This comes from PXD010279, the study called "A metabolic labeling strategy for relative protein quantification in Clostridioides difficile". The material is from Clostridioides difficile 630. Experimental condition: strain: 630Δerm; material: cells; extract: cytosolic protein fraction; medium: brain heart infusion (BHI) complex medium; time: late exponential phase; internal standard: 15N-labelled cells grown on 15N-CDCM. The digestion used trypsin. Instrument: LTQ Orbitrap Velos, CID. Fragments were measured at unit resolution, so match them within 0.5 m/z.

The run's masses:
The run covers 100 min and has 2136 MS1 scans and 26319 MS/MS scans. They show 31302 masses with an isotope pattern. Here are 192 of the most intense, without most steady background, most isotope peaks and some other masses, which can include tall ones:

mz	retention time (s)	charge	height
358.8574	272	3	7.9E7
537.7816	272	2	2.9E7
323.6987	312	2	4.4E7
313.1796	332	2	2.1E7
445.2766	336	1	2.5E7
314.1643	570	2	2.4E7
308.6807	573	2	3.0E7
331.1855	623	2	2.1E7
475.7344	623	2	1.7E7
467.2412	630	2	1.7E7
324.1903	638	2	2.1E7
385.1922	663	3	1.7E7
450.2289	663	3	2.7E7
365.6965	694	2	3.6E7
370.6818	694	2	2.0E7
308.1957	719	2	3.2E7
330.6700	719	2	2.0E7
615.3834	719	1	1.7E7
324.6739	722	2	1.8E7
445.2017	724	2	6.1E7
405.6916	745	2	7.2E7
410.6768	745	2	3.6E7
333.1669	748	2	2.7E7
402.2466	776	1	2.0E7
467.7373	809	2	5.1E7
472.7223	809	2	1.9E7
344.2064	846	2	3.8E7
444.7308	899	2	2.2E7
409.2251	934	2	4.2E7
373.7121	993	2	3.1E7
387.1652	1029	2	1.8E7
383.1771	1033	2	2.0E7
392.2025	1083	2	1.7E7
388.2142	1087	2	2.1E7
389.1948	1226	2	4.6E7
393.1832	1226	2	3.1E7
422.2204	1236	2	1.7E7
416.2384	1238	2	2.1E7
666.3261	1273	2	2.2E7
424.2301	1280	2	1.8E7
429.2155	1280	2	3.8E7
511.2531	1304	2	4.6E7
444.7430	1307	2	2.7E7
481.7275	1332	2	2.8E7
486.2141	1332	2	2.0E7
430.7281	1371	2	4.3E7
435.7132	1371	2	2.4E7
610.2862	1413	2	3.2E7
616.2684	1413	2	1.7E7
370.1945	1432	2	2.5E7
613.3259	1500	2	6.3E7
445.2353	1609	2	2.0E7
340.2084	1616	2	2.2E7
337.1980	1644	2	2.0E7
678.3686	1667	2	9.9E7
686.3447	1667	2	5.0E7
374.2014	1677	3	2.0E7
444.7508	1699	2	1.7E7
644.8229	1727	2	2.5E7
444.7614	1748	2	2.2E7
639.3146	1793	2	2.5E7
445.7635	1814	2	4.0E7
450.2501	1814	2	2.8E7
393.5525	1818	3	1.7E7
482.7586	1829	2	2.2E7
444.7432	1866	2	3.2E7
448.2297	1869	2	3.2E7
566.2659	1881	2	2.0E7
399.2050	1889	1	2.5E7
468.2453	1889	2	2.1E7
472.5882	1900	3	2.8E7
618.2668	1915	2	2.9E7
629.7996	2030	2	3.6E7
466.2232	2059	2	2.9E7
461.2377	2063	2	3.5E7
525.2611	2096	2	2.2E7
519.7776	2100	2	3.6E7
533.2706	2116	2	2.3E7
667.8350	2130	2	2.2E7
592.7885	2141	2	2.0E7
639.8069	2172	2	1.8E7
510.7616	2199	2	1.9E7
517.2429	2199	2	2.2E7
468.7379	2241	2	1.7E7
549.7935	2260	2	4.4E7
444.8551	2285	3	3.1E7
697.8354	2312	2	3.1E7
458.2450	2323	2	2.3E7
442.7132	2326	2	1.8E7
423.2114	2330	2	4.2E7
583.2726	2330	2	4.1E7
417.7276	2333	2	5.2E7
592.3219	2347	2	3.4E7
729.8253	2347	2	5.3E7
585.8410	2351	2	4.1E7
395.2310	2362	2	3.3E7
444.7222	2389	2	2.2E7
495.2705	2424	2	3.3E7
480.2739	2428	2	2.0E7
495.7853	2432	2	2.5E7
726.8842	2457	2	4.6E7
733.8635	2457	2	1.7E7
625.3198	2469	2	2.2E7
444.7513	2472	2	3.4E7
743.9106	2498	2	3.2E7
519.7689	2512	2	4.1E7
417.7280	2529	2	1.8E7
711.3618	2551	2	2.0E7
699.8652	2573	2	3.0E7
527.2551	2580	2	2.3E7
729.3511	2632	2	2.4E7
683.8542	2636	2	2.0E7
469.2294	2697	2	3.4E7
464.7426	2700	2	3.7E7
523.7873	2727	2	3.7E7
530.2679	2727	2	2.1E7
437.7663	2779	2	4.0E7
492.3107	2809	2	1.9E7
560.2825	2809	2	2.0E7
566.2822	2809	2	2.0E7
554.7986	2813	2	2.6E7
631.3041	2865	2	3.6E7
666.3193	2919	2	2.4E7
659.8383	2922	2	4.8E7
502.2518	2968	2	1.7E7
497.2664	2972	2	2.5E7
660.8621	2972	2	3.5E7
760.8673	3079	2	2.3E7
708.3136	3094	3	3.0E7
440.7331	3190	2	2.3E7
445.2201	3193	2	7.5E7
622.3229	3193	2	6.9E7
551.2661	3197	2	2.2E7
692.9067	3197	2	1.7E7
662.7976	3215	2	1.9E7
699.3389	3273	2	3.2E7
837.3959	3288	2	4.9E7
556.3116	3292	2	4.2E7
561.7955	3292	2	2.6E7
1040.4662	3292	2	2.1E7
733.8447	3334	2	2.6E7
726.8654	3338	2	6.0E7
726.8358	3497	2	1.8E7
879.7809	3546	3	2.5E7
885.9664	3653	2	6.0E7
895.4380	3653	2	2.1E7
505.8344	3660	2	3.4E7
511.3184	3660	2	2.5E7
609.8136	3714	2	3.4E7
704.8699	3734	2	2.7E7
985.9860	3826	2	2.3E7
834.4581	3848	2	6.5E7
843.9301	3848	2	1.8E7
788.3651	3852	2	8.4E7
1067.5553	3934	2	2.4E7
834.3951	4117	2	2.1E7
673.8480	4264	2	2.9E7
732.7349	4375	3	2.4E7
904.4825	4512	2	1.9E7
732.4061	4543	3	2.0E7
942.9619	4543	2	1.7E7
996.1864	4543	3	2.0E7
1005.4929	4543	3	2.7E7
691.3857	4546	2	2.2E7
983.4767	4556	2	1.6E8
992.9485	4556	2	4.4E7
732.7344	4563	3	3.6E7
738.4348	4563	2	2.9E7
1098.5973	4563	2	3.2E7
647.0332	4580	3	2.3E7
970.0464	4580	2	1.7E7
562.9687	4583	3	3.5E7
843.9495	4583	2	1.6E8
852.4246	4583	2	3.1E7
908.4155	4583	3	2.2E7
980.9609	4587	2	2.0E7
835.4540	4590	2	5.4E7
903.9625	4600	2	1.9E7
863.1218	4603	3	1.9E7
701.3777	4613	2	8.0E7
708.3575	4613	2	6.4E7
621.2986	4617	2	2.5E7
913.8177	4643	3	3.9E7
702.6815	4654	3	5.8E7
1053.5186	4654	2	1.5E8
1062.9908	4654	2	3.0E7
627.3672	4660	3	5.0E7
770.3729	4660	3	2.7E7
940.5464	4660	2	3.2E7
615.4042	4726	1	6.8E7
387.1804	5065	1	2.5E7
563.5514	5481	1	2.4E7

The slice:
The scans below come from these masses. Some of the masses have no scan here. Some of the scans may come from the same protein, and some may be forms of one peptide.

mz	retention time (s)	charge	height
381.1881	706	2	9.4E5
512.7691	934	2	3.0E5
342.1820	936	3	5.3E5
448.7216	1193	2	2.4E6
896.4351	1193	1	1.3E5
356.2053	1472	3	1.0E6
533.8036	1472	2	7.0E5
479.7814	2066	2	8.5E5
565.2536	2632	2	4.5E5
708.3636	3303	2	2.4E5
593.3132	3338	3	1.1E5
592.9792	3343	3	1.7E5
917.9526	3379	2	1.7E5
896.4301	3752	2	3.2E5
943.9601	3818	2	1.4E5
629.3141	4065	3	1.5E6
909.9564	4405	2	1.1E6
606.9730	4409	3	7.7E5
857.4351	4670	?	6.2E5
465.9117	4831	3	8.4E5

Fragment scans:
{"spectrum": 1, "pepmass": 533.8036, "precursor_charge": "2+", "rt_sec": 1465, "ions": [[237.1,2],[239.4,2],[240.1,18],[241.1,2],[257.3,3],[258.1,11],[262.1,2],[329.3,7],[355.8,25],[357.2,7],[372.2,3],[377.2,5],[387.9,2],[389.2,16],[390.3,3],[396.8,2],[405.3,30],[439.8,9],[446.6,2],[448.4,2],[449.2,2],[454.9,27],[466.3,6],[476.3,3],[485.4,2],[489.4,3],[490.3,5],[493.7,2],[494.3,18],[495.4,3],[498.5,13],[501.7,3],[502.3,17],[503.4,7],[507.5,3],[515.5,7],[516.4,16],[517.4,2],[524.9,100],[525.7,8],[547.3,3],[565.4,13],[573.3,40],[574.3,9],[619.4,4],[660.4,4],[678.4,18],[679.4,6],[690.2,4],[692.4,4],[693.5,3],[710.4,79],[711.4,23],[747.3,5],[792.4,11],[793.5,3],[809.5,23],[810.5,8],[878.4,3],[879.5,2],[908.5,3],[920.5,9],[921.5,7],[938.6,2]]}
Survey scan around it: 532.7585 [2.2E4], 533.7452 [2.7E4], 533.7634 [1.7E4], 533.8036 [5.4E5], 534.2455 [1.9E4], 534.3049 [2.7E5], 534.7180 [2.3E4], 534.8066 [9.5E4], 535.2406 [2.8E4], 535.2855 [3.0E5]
Peak annotations: {"b3-H2O": 240.1, "b3": 258.1, "a4": 329.3, "y6^2+": 355.8, "b4": 357.2, "y3-NH3": 372.2, "y3": 389.2, "y3 M+1": 390.3, "y7^2+": 405.3, "y8^2+": 454.9, "a5": 466.3, "b5-H2O": 476.3, "b5": 494.3, "b5 M+1": 495.4, "y9^2+": 498.5, "y4": 502.3, "y4 M+1": 503.4, "prec-H2O^2+": 524.9, "b6-H2O": 547.3, "b6": 565.4, "y5": 573.3, "y5 M+1": 574.3, "b7-H2O": 660.4, "b7": 678.4, "b7 M+1": 679.4, "y6-H2O": 692.4, "y6": 710.4, "y6 M+1": 711.4, "b8": 792.4, "b8 M+1": 793.5, "y7": 809.5, "y7 M+1": 810.5, "y8": 908.5, "b9": 920.5}
Peptide call: ASVVHALNQK - high
Source protein: Probable butyrate kinase (buk, Q18CK3)

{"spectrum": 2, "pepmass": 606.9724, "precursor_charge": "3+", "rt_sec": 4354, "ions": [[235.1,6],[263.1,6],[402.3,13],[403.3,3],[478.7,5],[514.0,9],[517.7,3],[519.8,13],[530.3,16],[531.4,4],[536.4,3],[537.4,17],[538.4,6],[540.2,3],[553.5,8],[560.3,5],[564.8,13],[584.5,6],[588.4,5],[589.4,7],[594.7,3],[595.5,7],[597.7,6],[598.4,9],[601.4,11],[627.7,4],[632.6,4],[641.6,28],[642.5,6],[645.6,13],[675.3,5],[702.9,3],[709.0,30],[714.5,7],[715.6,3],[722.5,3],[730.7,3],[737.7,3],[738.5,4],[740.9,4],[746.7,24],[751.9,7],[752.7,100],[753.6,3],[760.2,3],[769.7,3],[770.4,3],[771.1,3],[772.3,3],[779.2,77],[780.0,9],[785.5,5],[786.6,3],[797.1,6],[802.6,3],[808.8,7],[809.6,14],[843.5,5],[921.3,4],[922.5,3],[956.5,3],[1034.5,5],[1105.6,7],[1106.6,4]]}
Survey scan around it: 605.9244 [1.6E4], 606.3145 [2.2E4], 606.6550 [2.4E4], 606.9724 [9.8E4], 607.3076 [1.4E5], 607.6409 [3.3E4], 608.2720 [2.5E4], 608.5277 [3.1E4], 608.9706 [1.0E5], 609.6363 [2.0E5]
Peak annotations: {"b2": 263.1, "y4": 402.3, "y4 M+1": 403.3, "y5": 530.3, "y5 M+1": 531.4, "y6": 601.4, "b12^2+": 645.6, "b13^2+": 709.0, "y7": 714.5, "y7 M+1": 715.6, "y15^2+": 779.2, "y8": 785.5, "b8": 921.3, "b8 M+1": 922.5, "b9": 1034.5, "b10": 1105.6, "b10 M+1": 1106.6}
Peptide call: VYPGEDEMIALAQGGLR - high
Source protein: Probable butyrate kinase (buk, Q18CK3)

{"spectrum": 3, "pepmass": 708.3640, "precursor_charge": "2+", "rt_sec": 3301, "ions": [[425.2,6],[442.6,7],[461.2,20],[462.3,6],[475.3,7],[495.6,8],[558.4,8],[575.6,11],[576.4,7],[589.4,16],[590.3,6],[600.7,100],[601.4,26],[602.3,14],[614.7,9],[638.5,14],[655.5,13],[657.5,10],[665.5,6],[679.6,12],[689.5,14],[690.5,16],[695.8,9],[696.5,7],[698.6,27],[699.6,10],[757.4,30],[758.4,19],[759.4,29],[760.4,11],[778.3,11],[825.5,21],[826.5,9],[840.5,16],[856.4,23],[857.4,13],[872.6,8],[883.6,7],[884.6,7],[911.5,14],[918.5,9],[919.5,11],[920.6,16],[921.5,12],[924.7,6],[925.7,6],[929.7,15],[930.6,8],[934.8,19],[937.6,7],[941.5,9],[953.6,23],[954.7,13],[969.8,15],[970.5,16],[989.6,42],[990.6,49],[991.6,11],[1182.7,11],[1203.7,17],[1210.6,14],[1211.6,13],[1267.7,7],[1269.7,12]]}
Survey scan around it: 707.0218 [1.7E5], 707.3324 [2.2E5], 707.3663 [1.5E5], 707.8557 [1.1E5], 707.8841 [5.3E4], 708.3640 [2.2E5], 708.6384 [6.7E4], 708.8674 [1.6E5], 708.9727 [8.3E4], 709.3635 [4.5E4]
Peak annotations: {"y4": 475.3, "b5-H2O": 558.4, "y5": 638.5, "b6-H2O": 689.5, "b7": 778.3, "y7": 840.5, "y8": 911.5, "b8": 941.5, "b10": 1182.7, "y10": 1203.7, "b11": 1269.7}
Peptide call: LVYEAMAYQISK - fairly high
Source protein: Probable butyrate kinase (buk, Q18CK3)

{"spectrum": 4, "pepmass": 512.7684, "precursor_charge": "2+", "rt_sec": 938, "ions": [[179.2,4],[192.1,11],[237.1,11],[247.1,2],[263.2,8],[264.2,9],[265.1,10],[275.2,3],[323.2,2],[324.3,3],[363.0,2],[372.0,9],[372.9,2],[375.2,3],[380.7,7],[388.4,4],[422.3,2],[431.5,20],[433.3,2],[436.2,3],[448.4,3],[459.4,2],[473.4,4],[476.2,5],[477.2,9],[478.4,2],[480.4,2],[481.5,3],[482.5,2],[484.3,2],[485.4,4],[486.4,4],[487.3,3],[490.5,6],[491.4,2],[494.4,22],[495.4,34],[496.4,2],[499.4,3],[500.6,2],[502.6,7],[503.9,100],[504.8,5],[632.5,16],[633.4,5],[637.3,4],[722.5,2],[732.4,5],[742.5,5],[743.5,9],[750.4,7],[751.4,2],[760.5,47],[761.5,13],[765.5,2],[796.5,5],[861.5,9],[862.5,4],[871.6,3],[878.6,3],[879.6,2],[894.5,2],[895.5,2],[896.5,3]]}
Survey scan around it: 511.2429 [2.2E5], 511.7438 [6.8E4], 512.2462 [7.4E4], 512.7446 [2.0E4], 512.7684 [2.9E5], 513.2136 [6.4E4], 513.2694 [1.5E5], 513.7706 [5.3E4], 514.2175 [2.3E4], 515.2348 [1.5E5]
Peak annotations: {"a2": 237.1, "b2-H2O": 247.1, "b2": 265.1, "y2": 275.2, "y6-H2O^2+": 372.0, "b3-H2O": 375.2, "y6^2+": 380.7, "y3": 388.4, "y7^2+": 431.5, "y4-H2O": 499.4, "prec-H2O^2+": 503.9, "y5": 632.5, "y5 M+1": 633.4, "b5": 637.3, "b6-H2O": 732.4, "y6-H2O": 742.5, "y6-NH3": 743.5, "b6": 750.4, "b6 M+1": 751.4, "y6": 760.5, "y6 M+1": 761.5, "y7": 861.5, "y7 M+1": 862.5, "b7": 878.6, "b7 M+1": 879.6}
Peptide call: YTQDEIKK - high
Source protein: Probable butyrate kinase (buk, Q18CK3)

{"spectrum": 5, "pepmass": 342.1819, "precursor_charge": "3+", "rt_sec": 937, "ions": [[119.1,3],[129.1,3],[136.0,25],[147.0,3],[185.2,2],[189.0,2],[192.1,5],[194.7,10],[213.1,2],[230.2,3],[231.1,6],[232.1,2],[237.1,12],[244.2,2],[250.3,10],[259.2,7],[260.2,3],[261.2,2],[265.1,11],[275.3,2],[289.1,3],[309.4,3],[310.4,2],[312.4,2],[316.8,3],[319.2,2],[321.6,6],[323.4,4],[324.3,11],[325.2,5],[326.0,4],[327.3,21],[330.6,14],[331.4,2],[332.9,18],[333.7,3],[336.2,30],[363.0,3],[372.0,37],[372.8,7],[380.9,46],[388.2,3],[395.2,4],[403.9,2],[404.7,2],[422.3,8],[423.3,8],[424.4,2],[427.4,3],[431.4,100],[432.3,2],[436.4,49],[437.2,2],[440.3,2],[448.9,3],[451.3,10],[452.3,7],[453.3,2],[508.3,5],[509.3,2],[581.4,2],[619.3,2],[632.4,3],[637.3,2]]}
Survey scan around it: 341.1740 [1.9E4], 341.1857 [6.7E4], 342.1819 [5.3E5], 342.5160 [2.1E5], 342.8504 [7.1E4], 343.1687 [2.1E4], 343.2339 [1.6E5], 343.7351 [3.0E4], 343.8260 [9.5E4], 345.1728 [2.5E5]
Same neutral mass as scan 4, at another charge and at about the same time. Recurring here: scan 4's b2, b5, y3, y5, y6^2+ and y7^2+.
Peak annotations: {"Imm-Y": 136.0, "y1": 147.0, "y3^2+": 194.7, "a2": 237.1, "y4-H2O^2+": 250.3, "y4^2+": 259.2, "b2": 265.1, "y5^2+": 316.8, "prec-H2O^3+": 336.2, "y6^2+": 380.9, "y3": 388.2, "y7-H2O^2+": 422.3, "y7^2+": 431.4, "b4": 508.3, "b4 M+1": 509.3, "y5": 632.4, "b5": 637.3}
Peptide call: YTQDEIKK - high
Source protein: Probable butyrate kinase (buk, Q18CK3)

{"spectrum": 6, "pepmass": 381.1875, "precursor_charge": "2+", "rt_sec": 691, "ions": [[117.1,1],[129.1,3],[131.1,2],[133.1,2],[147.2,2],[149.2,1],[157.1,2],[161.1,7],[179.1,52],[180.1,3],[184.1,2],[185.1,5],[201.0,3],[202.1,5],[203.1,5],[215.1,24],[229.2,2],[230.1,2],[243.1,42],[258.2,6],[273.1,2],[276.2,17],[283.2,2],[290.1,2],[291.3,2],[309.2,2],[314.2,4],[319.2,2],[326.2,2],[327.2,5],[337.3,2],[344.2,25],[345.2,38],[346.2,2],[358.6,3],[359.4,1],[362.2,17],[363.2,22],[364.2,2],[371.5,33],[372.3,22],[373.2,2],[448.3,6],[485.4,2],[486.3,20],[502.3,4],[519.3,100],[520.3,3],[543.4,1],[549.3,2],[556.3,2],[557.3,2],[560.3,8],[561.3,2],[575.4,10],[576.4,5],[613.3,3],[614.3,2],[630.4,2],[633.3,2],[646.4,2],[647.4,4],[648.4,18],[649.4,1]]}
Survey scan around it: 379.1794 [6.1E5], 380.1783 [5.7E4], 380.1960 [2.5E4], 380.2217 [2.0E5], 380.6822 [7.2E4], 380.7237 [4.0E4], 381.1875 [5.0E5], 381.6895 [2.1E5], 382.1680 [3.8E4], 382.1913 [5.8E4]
Peak annotations: {"y1-H2O": 129.1, "y1": 147.2, "a2": 215.1, "b2": 243.1, "y2-H2O": 258.2, "y2": 276.2, "b3": 314.2, "y4": 448.3, "b5": 486.3, "y5-NH3": 502.3, "y5": 519.3, "y5 M+1": 520.3, "y6": 648.4, "y6 M+1": 649.4}
Peptide call: IEAGDEK - high
Source protein: Probable butyrate kinase (buk, Q18CK3)

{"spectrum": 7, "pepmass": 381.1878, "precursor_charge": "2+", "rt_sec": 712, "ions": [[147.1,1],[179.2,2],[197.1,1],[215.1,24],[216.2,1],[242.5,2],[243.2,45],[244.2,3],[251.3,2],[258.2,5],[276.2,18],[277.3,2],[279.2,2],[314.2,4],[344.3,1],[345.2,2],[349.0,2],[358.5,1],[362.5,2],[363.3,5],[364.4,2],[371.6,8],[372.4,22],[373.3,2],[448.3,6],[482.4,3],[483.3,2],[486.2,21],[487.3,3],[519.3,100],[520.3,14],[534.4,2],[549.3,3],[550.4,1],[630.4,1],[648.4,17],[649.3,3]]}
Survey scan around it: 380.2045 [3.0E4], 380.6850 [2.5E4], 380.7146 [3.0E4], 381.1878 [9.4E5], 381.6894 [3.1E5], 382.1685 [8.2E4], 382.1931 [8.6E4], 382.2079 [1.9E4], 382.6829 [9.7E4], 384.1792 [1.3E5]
The same precursor as scan 6 and at about the same time. The peaks in common include that scan's b2, b3, b5, y2, y4, y5 and y6.
Peak annotations: {"a2": 215.1, "b2": 243.2, "y2-H2O": 258.2, "y2": 276.2, "b3": 314.2, "prec-H2O^2+": 372.4, "y4": 448.3, "b5": 486.2, "b5 M+1": 487.3, "y5": 519.3, "y5 M+1": 520.3, "y6": 648.4, "y6 M+1": 649.3}
Peptide call: IEAGDEK - high
Source protein: Probable butyrate kinase (buk, Q18CK3)

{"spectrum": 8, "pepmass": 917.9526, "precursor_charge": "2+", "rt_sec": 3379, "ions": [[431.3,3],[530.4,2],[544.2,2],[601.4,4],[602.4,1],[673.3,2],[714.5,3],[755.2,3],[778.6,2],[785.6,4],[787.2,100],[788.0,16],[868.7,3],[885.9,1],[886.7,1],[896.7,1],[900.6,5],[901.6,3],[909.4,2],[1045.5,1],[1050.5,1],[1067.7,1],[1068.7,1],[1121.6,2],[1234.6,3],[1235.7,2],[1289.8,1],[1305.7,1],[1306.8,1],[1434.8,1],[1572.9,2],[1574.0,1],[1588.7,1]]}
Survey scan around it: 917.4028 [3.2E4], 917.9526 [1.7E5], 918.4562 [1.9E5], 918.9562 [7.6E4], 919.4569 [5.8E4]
Compared with scan 2, the neutral mass is about 16.00 Da heavier. Shared peaks include scan 2's y5, y6, y7 and y8. Moved by the same mass, divided by the ion's charge: that scan's b9 to 1050.5, b10 to 1121.6, y15^2+ to 787.2.
Peak annotations: {"y5": 530.4, "y6": 601.4, "y6 M+1": 602.4, "y7": 714.5, "y8": 785.6, "y15^2+": 787.2, "y16^2+": 868.7, "b9": 1050.5, "b10": 1121.6, "b11": 1234.6, "b11 M+1": 1235.7, "b12": 1305.7, "b12 M+1": 1306.8}
Peptide call: VYPGEDEM(ox)IALAQGGLR - high
Source protein: Probable butyrate kinase (buk, Q18CK3)

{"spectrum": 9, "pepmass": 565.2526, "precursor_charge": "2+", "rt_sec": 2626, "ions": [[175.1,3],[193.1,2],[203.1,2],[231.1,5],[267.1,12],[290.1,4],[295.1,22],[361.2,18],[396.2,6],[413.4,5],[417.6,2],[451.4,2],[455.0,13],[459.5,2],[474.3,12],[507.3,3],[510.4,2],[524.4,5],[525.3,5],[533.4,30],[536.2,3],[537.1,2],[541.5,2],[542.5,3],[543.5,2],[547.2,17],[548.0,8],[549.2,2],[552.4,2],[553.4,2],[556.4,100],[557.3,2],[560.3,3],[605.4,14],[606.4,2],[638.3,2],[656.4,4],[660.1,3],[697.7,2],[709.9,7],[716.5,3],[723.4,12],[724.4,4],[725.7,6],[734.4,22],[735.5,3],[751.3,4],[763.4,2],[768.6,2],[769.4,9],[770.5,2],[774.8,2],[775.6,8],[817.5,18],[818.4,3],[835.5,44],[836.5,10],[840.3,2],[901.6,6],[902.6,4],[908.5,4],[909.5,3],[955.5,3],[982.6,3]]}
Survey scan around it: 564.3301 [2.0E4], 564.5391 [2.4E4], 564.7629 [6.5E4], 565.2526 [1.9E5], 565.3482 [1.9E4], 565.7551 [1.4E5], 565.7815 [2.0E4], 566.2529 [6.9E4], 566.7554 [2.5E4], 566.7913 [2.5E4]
Peak annotations: {"y1": 175.1, "a2": 267.1, "y2": 290.1, "b2": 295.1, "y3": 361.2, "b3": 396.2, "y4": 474.3, "b4-H2O": 507.3, "b4": 525.3, "prec-H2O^2+": 556.4, "y5": 605.4, "y5 M+1": 606.4, "b5-H2O": 638.3, "b5": 656.4, "y6-H2O": 716.5, "y6": 734.4, "y6 M+1": 735.5, "b6-H2O": 751.3, "b6": 769.4, "b6 M+1": 770.5, "y7-H2O": 817.5, "y7": 835.5, "y7 M+1": 836.5, "b8": 955.5, "y8": 982.6}
Peptide call: M(ox)FTEMIADR - high
Source protein: Probable butyrate kinase (buk, Q18CK3)

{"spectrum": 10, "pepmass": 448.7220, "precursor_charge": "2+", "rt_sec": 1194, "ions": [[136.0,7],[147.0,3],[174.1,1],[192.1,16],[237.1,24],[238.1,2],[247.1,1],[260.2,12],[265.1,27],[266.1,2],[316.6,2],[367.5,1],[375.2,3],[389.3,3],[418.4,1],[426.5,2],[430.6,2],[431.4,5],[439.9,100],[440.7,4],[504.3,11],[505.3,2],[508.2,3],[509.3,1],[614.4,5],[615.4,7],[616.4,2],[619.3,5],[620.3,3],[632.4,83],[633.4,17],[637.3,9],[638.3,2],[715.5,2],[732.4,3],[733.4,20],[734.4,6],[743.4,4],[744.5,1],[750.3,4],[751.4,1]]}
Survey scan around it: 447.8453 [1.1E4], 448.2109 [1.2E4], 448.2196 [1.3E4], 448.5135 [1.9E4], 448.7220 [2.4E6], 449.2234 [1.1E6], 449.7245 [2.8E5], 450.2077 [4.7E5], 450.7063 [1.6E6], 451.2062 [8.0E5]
Against scan 4, this peptide measures about 128.09 Da lighter. Recurring here: scan 4's b2, b5 and b6. Moved by the same mass: that scan's y2 to 147.0 (y1 here), y3 to 260.2 (y2 here), y5 to 504.3 (y4 here), y6 to 632.4 (y5 here), y7 to 733.4 (y6 here).
Peak annotations: {"y1": 147.0, "a2": 237.1, "b2-H2O": 247.1, "y2": 260.2, "b2": 265.1, "b3-H2O": 375.2, "y3": 389.3, "prec-H2O^2+": 439.9, "y4": 504.3, "y4 M+1": 505.3, "b4": 508.2, "b4 M+1": 509.3, "y5-H2O": 614.4, "y5-NH3": 615.4, "y5-NH3 M+1": 616.4, "b5-H2O": 619.3, "y5": 632.4, "y5 M+1": 633.4, "b5": 637.3, "b5 M+1": 638.3, "y6-H2O": 715.5, "b6-H2O": 732.4, "y6": 733.4, "y6 M+1": 734.4, "b6": 750.3, "b6 M+1": 751.4}
Peptide call: YTQDEIK - high
Source protein: Probable butyrate kinase (buk, Q18CK3)

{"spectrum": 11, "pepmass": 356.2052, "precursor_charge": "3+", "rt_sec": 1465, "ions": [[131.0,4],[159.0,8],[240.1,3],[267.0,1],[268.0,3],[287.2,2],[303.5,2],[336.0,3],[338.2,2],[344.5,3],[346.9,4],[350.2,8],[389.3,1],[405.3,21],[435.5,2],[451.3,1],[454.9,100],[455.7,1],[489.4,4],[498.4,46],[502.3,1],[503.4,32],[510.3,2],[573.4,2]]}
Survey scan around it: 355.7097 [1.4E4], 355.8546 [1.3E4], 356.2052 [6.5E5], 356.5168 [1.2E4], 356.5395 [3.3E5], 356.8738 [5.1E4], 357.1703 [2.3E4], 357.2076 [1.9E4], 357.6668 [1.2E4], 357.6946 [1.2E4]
The same neutral mass as scan 1, in a different charge state and at about the same time. Recurring here: scan 1's y5, y7^2+, y8^2+ and y9^2+.
Peak annotations: {"a2": 131.0, "b2": 159.0, "b3-H2O": 240.1, "y7^2+": 405.3, "y8^2+": 454.9, "y9-H2O^2+": 489.4, "y9^2+": 498.4, "y5": 573.4}
Peptide call: ASVVHALNQK - high
Source protein: Probable butyrate kinase (buk, Q18CK3)

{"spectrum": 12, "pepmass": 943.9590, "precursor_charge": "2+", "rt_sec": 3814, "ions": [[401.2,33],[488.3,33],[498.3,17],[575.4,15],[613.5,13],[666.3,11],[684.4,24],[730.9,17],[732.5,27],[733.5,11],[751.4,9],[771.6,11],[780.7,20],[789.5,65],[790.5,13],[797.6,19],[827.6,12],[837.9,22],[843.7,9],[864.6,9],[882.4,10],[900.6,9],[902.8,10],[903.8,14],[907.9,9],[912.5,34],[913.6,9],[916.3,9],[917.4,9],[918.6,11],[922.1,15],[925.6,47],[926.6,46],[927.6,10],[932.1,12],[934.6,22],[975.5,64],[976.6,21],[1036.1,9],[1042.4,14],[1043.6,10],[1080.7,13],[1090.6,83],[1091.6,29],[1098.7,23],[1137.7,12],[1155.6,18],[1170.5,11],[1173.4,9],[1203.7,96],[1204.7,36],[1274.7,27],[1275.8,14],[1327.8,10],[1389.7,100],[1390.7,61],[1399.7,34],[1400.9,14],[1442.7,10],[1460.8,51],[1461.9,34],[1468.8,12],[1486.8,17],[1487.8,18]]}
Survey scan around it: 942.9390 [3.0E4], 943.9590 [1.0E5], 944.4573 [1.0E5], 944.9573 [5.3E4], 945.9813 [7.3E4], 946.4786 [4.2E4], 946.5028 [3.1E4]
Peak annotations: {"y3": 401.2, "y4": 488.3, "b5": 498.3, "b6": 613.5, "b7": 684.4, "y14^2+": 730.9, "y6": 732.5, "y6 M+1": 733.5, "y15^2+ or b8-NH3": 780.7, "y7": 789.5, "y7 M+1": 790.5, "b8": 797.6, "y16^2+": 837.9, "b9": 912.5, "b9 M+1": 913.6, "y8": 918.6, "y9": 975.5, "y9 M+1": 976.6, "y10": 1090.6, "y10 M+1": 1091.6, "b11": 1098.7, "b12-H2O": 1137.7, "b12": 1155.6, "y11": 1203.7, "y11 M+1": 1204.7, "y12": 1274.7, "y12 M+1": 1275.8, "y13": 1389.7, "y13 M+1": 1390.7, "b14": 1399.7, "b14 M+1": 1400.9, "y14-H2O": 1442.7, "y14": 1460.8, "y14 M+1": 1461.9, "b15-H2O": 1468.8, "b15": 1486.8, "b15 M+1": 1487.8}
Peptide call: IVDVAN(deam)ALDGEGPFSPER - high
Source protein: Probable butyrate kinase (buk, Q18CK3)

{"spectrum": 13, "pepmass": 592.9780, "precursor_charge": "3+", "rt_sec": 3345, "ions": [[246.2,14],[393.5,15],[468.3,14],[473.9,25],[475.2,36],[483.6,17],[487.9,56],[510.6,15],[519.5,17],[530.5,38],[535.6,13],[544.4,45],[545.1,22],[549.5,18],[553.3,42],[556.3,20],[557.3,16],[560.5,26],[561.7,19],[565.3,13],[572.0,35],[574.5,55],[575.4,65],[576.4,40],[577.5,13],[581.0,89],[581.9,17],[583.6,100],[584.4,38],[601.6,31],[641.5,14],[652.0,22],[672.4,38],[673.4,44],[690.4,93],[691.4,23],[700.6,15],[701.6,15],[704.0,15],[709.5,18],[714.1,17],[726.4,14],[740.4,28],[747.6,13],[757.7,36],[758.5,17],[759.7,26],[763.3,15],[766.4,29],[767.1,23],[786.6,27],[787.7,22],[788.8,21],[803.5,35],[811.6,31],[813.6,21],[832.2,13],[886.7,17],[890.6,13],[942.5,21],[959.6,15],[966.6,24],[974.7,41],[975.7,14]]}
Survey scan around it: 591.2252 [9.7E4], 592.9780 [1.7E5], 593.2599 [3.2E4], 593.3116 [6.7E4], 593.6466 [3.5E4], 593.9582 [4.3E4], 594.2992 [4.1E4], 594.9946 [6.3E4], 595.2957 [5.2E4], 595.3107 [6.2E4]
Peak annotations: {"y2": 246.2, "y4": 475.2, "b10^2+": 487.9, "y9^2+": 519.5, "b11^2+": 544.4, "y5": 576.4, "y5 M+1": 577.5, "b12^2+": 601.6, "b7": 641.5, "b13^2+": 652.0, "y6": 690.4, "y6 M+1": 691.4, "b15^2+": 766.4, "y7": 803.5, "b9": 811.6, "y8": 966.6, "b10": 974.7, "b10 M+1": 975.7}
Peptide call: IKGN(deam)GGLVAYLNTNDAR - fairly high
Source protein: Probable butyrate kinase (buk, Q18CK3)

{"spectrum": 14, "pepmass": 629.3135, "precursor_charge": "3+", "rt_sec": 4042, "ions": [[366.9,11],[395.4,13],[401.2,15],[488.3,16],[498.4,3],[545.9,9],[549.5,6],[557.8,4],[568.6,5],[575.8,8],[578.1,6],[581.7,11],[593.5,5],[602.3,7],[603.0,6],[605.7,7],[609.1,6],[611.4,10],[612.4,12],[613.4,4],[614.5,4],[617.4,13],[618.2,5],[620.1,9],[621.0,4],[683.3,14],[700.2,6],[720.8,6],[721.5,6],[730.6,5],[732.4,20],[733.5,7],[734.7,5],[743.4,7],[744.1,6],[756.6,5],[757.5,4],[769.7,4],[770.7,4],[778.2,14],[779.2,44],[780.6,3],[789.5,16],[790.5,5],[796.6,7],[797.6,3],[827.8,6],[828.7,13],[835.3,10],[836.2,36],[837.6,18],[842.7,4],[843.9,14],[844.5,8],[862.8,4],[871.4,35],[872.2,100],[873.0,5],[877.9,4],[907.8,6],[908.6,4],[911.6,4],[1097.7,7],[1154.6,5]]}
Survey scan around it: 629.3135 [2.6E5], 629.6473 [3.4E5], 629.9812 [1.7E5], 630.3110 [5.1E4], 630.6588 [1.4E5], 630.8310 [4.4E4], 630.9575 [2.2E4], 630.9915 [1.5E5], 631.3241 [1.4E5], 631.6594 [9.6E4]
Compared with scan 12, the neutral mass is about 0.98 Da lighter. The peaks in common include that scan's b5, y3, y4, y6, y7, y14^2+ and y16^2+.
Peak annotations: {"y6^2+": 366.9, "y7^2+": 395.4, "y3": 401.2, "y4": 488.3, "b5": 498.4, "y10^2+": 545.9, "y11^2+": 602.3, "b6": 612.4, "b6 M+1": 613.4, "b13-H2O^2+ or y5-H2O": 617.4, "b7": 683.3, "y14^2+": 730.6, "y6": 732.4, "y6 M+1": 733.5, "b15^2+": 743.4, "y7": 789.5, "y7 M+1": 790.5, "b8": 796.6, "b8 M+1": 797.6, "y16-H2O^2+": 828.7, "y16^2+": 837.6, "b9": 911.6, "b11": 1097.7, "b12": 1154.6}
Peptide call: IVDVANALDGEGPFSPER - high
Source protein: Probable butyrate kinase (buk, Q18CK3)

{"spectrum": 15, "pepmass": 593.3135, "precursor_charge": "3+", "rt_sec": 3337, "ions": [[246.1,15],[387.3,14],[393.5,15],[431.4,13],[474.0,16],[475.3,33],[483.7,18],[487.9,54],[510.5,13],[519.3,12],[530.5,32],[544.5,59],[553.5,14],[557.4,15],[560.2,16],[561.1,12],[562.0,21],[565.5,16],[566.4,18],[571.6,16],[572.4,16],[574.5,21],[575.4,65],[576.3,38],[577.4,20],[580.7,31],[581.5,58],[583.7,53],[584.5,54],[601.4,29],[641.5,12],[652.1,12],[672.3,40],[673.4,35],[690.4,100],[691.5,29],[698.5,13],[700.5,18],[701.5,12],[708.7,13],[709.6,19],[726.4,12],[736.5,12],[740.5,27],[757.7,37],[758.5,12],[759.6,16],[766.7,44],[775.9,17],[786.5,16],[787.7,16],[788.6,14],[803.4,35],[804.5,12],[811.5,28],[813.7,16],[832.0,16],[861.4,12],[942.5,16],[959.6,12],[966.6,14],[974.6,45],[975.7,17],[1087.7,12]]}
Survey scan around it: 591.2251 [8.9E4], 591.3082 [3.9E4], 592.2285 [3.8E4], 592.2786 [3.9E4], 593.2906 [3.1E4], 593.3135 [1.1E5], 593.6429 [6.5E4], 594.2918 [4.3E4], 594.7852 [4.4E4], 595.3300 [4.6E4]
Peak annotations: {"y2": 246.1, "y4": 475.3, "b10^2+": 487.9, "y9^2+": 519.3, "b11^2+": 544.5, "y5": 576.3, "b12^2+": 601.4, "b7": 641.5, "b13^2+": 652.1, "y6": 690.4, "y6 M+1": 691.5, "b8": 740.5, "b15-H2O^2+": 757.7, "b15^2+": 766.7, "y7": 803.4, "y7 M+1": 804.5, "b9": 811.5, "y8": 966.6, "b10": 974.6, "b10 M+1": 975.7, "b11": 1087.7}
Peptide call: IKGN(deam)GGLVAYLNTNDAR at M+1 - fairly high
Source protein: Probable butyrate kinase (buk, Q18CK3)

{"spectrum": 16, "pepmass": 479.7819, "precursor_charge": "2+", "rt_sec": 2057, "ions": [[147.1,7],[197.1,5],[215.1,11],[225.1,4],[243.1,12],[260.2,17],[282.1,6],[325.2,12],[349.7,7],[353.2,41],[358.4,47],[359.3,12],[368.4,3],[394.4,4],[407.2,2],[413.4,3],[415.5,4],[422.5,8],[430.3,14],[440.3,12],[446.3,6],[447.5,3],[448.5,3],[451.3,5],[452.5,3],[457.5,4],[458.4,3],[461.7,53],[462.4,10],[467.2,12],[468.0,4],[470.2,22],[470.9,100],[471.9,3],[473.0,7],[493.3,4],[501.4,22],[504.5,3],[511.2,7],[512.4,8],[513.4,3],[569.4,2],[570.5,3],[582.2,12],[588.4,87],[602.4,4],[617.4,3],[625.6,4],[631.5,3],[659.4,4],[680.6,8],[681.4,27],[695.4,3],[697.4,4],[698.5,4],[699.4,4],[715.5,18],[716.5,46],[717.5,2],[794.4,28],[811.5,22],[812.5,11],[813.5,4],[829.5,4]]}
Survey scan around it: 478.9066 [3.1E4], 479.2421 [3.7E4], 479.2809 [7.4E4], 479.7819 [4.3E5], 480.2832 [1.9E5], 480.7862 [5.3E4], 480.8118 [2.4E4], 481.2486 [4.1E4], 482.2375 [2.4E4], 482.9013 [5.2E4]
Peak annotations: {"y1": 147.1, "a2": 215.1, "b2-H2O": 225.1, "b2": 243.1, "y2": 260.2, "b3-H2O": 282.1, "b4-H2O": 353.2, "y3": 359.3, "y4": 430.3, "b5-H2O": 440.3, "prec-H2O^2+": 470.9, "y5": 501.4, "b6-H2O": 511.2, "y6-H2O": 570.5, "b7-H2O": 582.2, "y6": 588.4, "y7": 659.4, "b8-H2O": 681.4, "y8-H2O": 698.5, "y8": 716.5, "y8 M+1": 717.5, "b9-H2O": 794.4, "y9-H2O": 811.5, "y9": 829.5}
Peptide call: EIGASAAVLK - high
Source protein: Probable butyrate kinase (buk, Q18CK3)

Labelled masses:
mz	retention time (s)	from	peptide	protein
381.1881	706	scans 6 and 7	IEAGDEK	buk
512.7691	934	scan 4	YTQDEIKK	buk
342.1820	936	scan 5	YTQDEIKK	buk
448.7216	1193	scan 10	YTQDEIK	buk
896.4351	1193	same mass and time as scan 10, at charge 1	YTQDEIK	buk
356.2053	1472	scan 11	ASVVHALNQK	buk
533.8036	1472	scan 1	ASVVHALNQK	buk
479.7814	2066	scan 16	EIGASAAVLK	buk
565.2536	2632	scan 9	M(ox)FTEMIADR	buk
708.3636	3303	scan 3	LVYEAMAYQISK	buk
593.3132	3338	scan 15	IKGN(deam)GGLVAYLNTNDAR at M+1	buk
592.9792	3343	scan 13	IKGN(deam)GGLVAYLNTNDAR	buk
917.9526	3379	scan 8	VYPGEDEM(ox)IALAQGGLR	buk
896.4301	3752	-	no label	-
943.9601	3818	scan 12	IVDVAN(deam)ALDGEGPFSPER	buk
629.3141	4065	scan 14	IVDVANALDGEGPFSPER	buk
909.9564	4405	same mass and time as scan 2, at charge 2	VYPGEDEMIALAQGGLR	buk
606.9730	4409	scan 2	VYPGEDEMIALAQGGLR	buk
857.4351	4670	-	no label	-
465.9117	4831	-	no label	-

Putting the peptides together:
- Scans 1, 2, 3, 4, 5, 6, 7, 8, 9, 10, 11, 12, 13, 14, 15 and 16: 10 peptides of Probable butyrate kinase (buk, Q18CK3). These scans cover residues 153-162, 200-217, 235-242, 244-260, 266-272, 275-296, 313-321 and 330-346 of its 359 residues.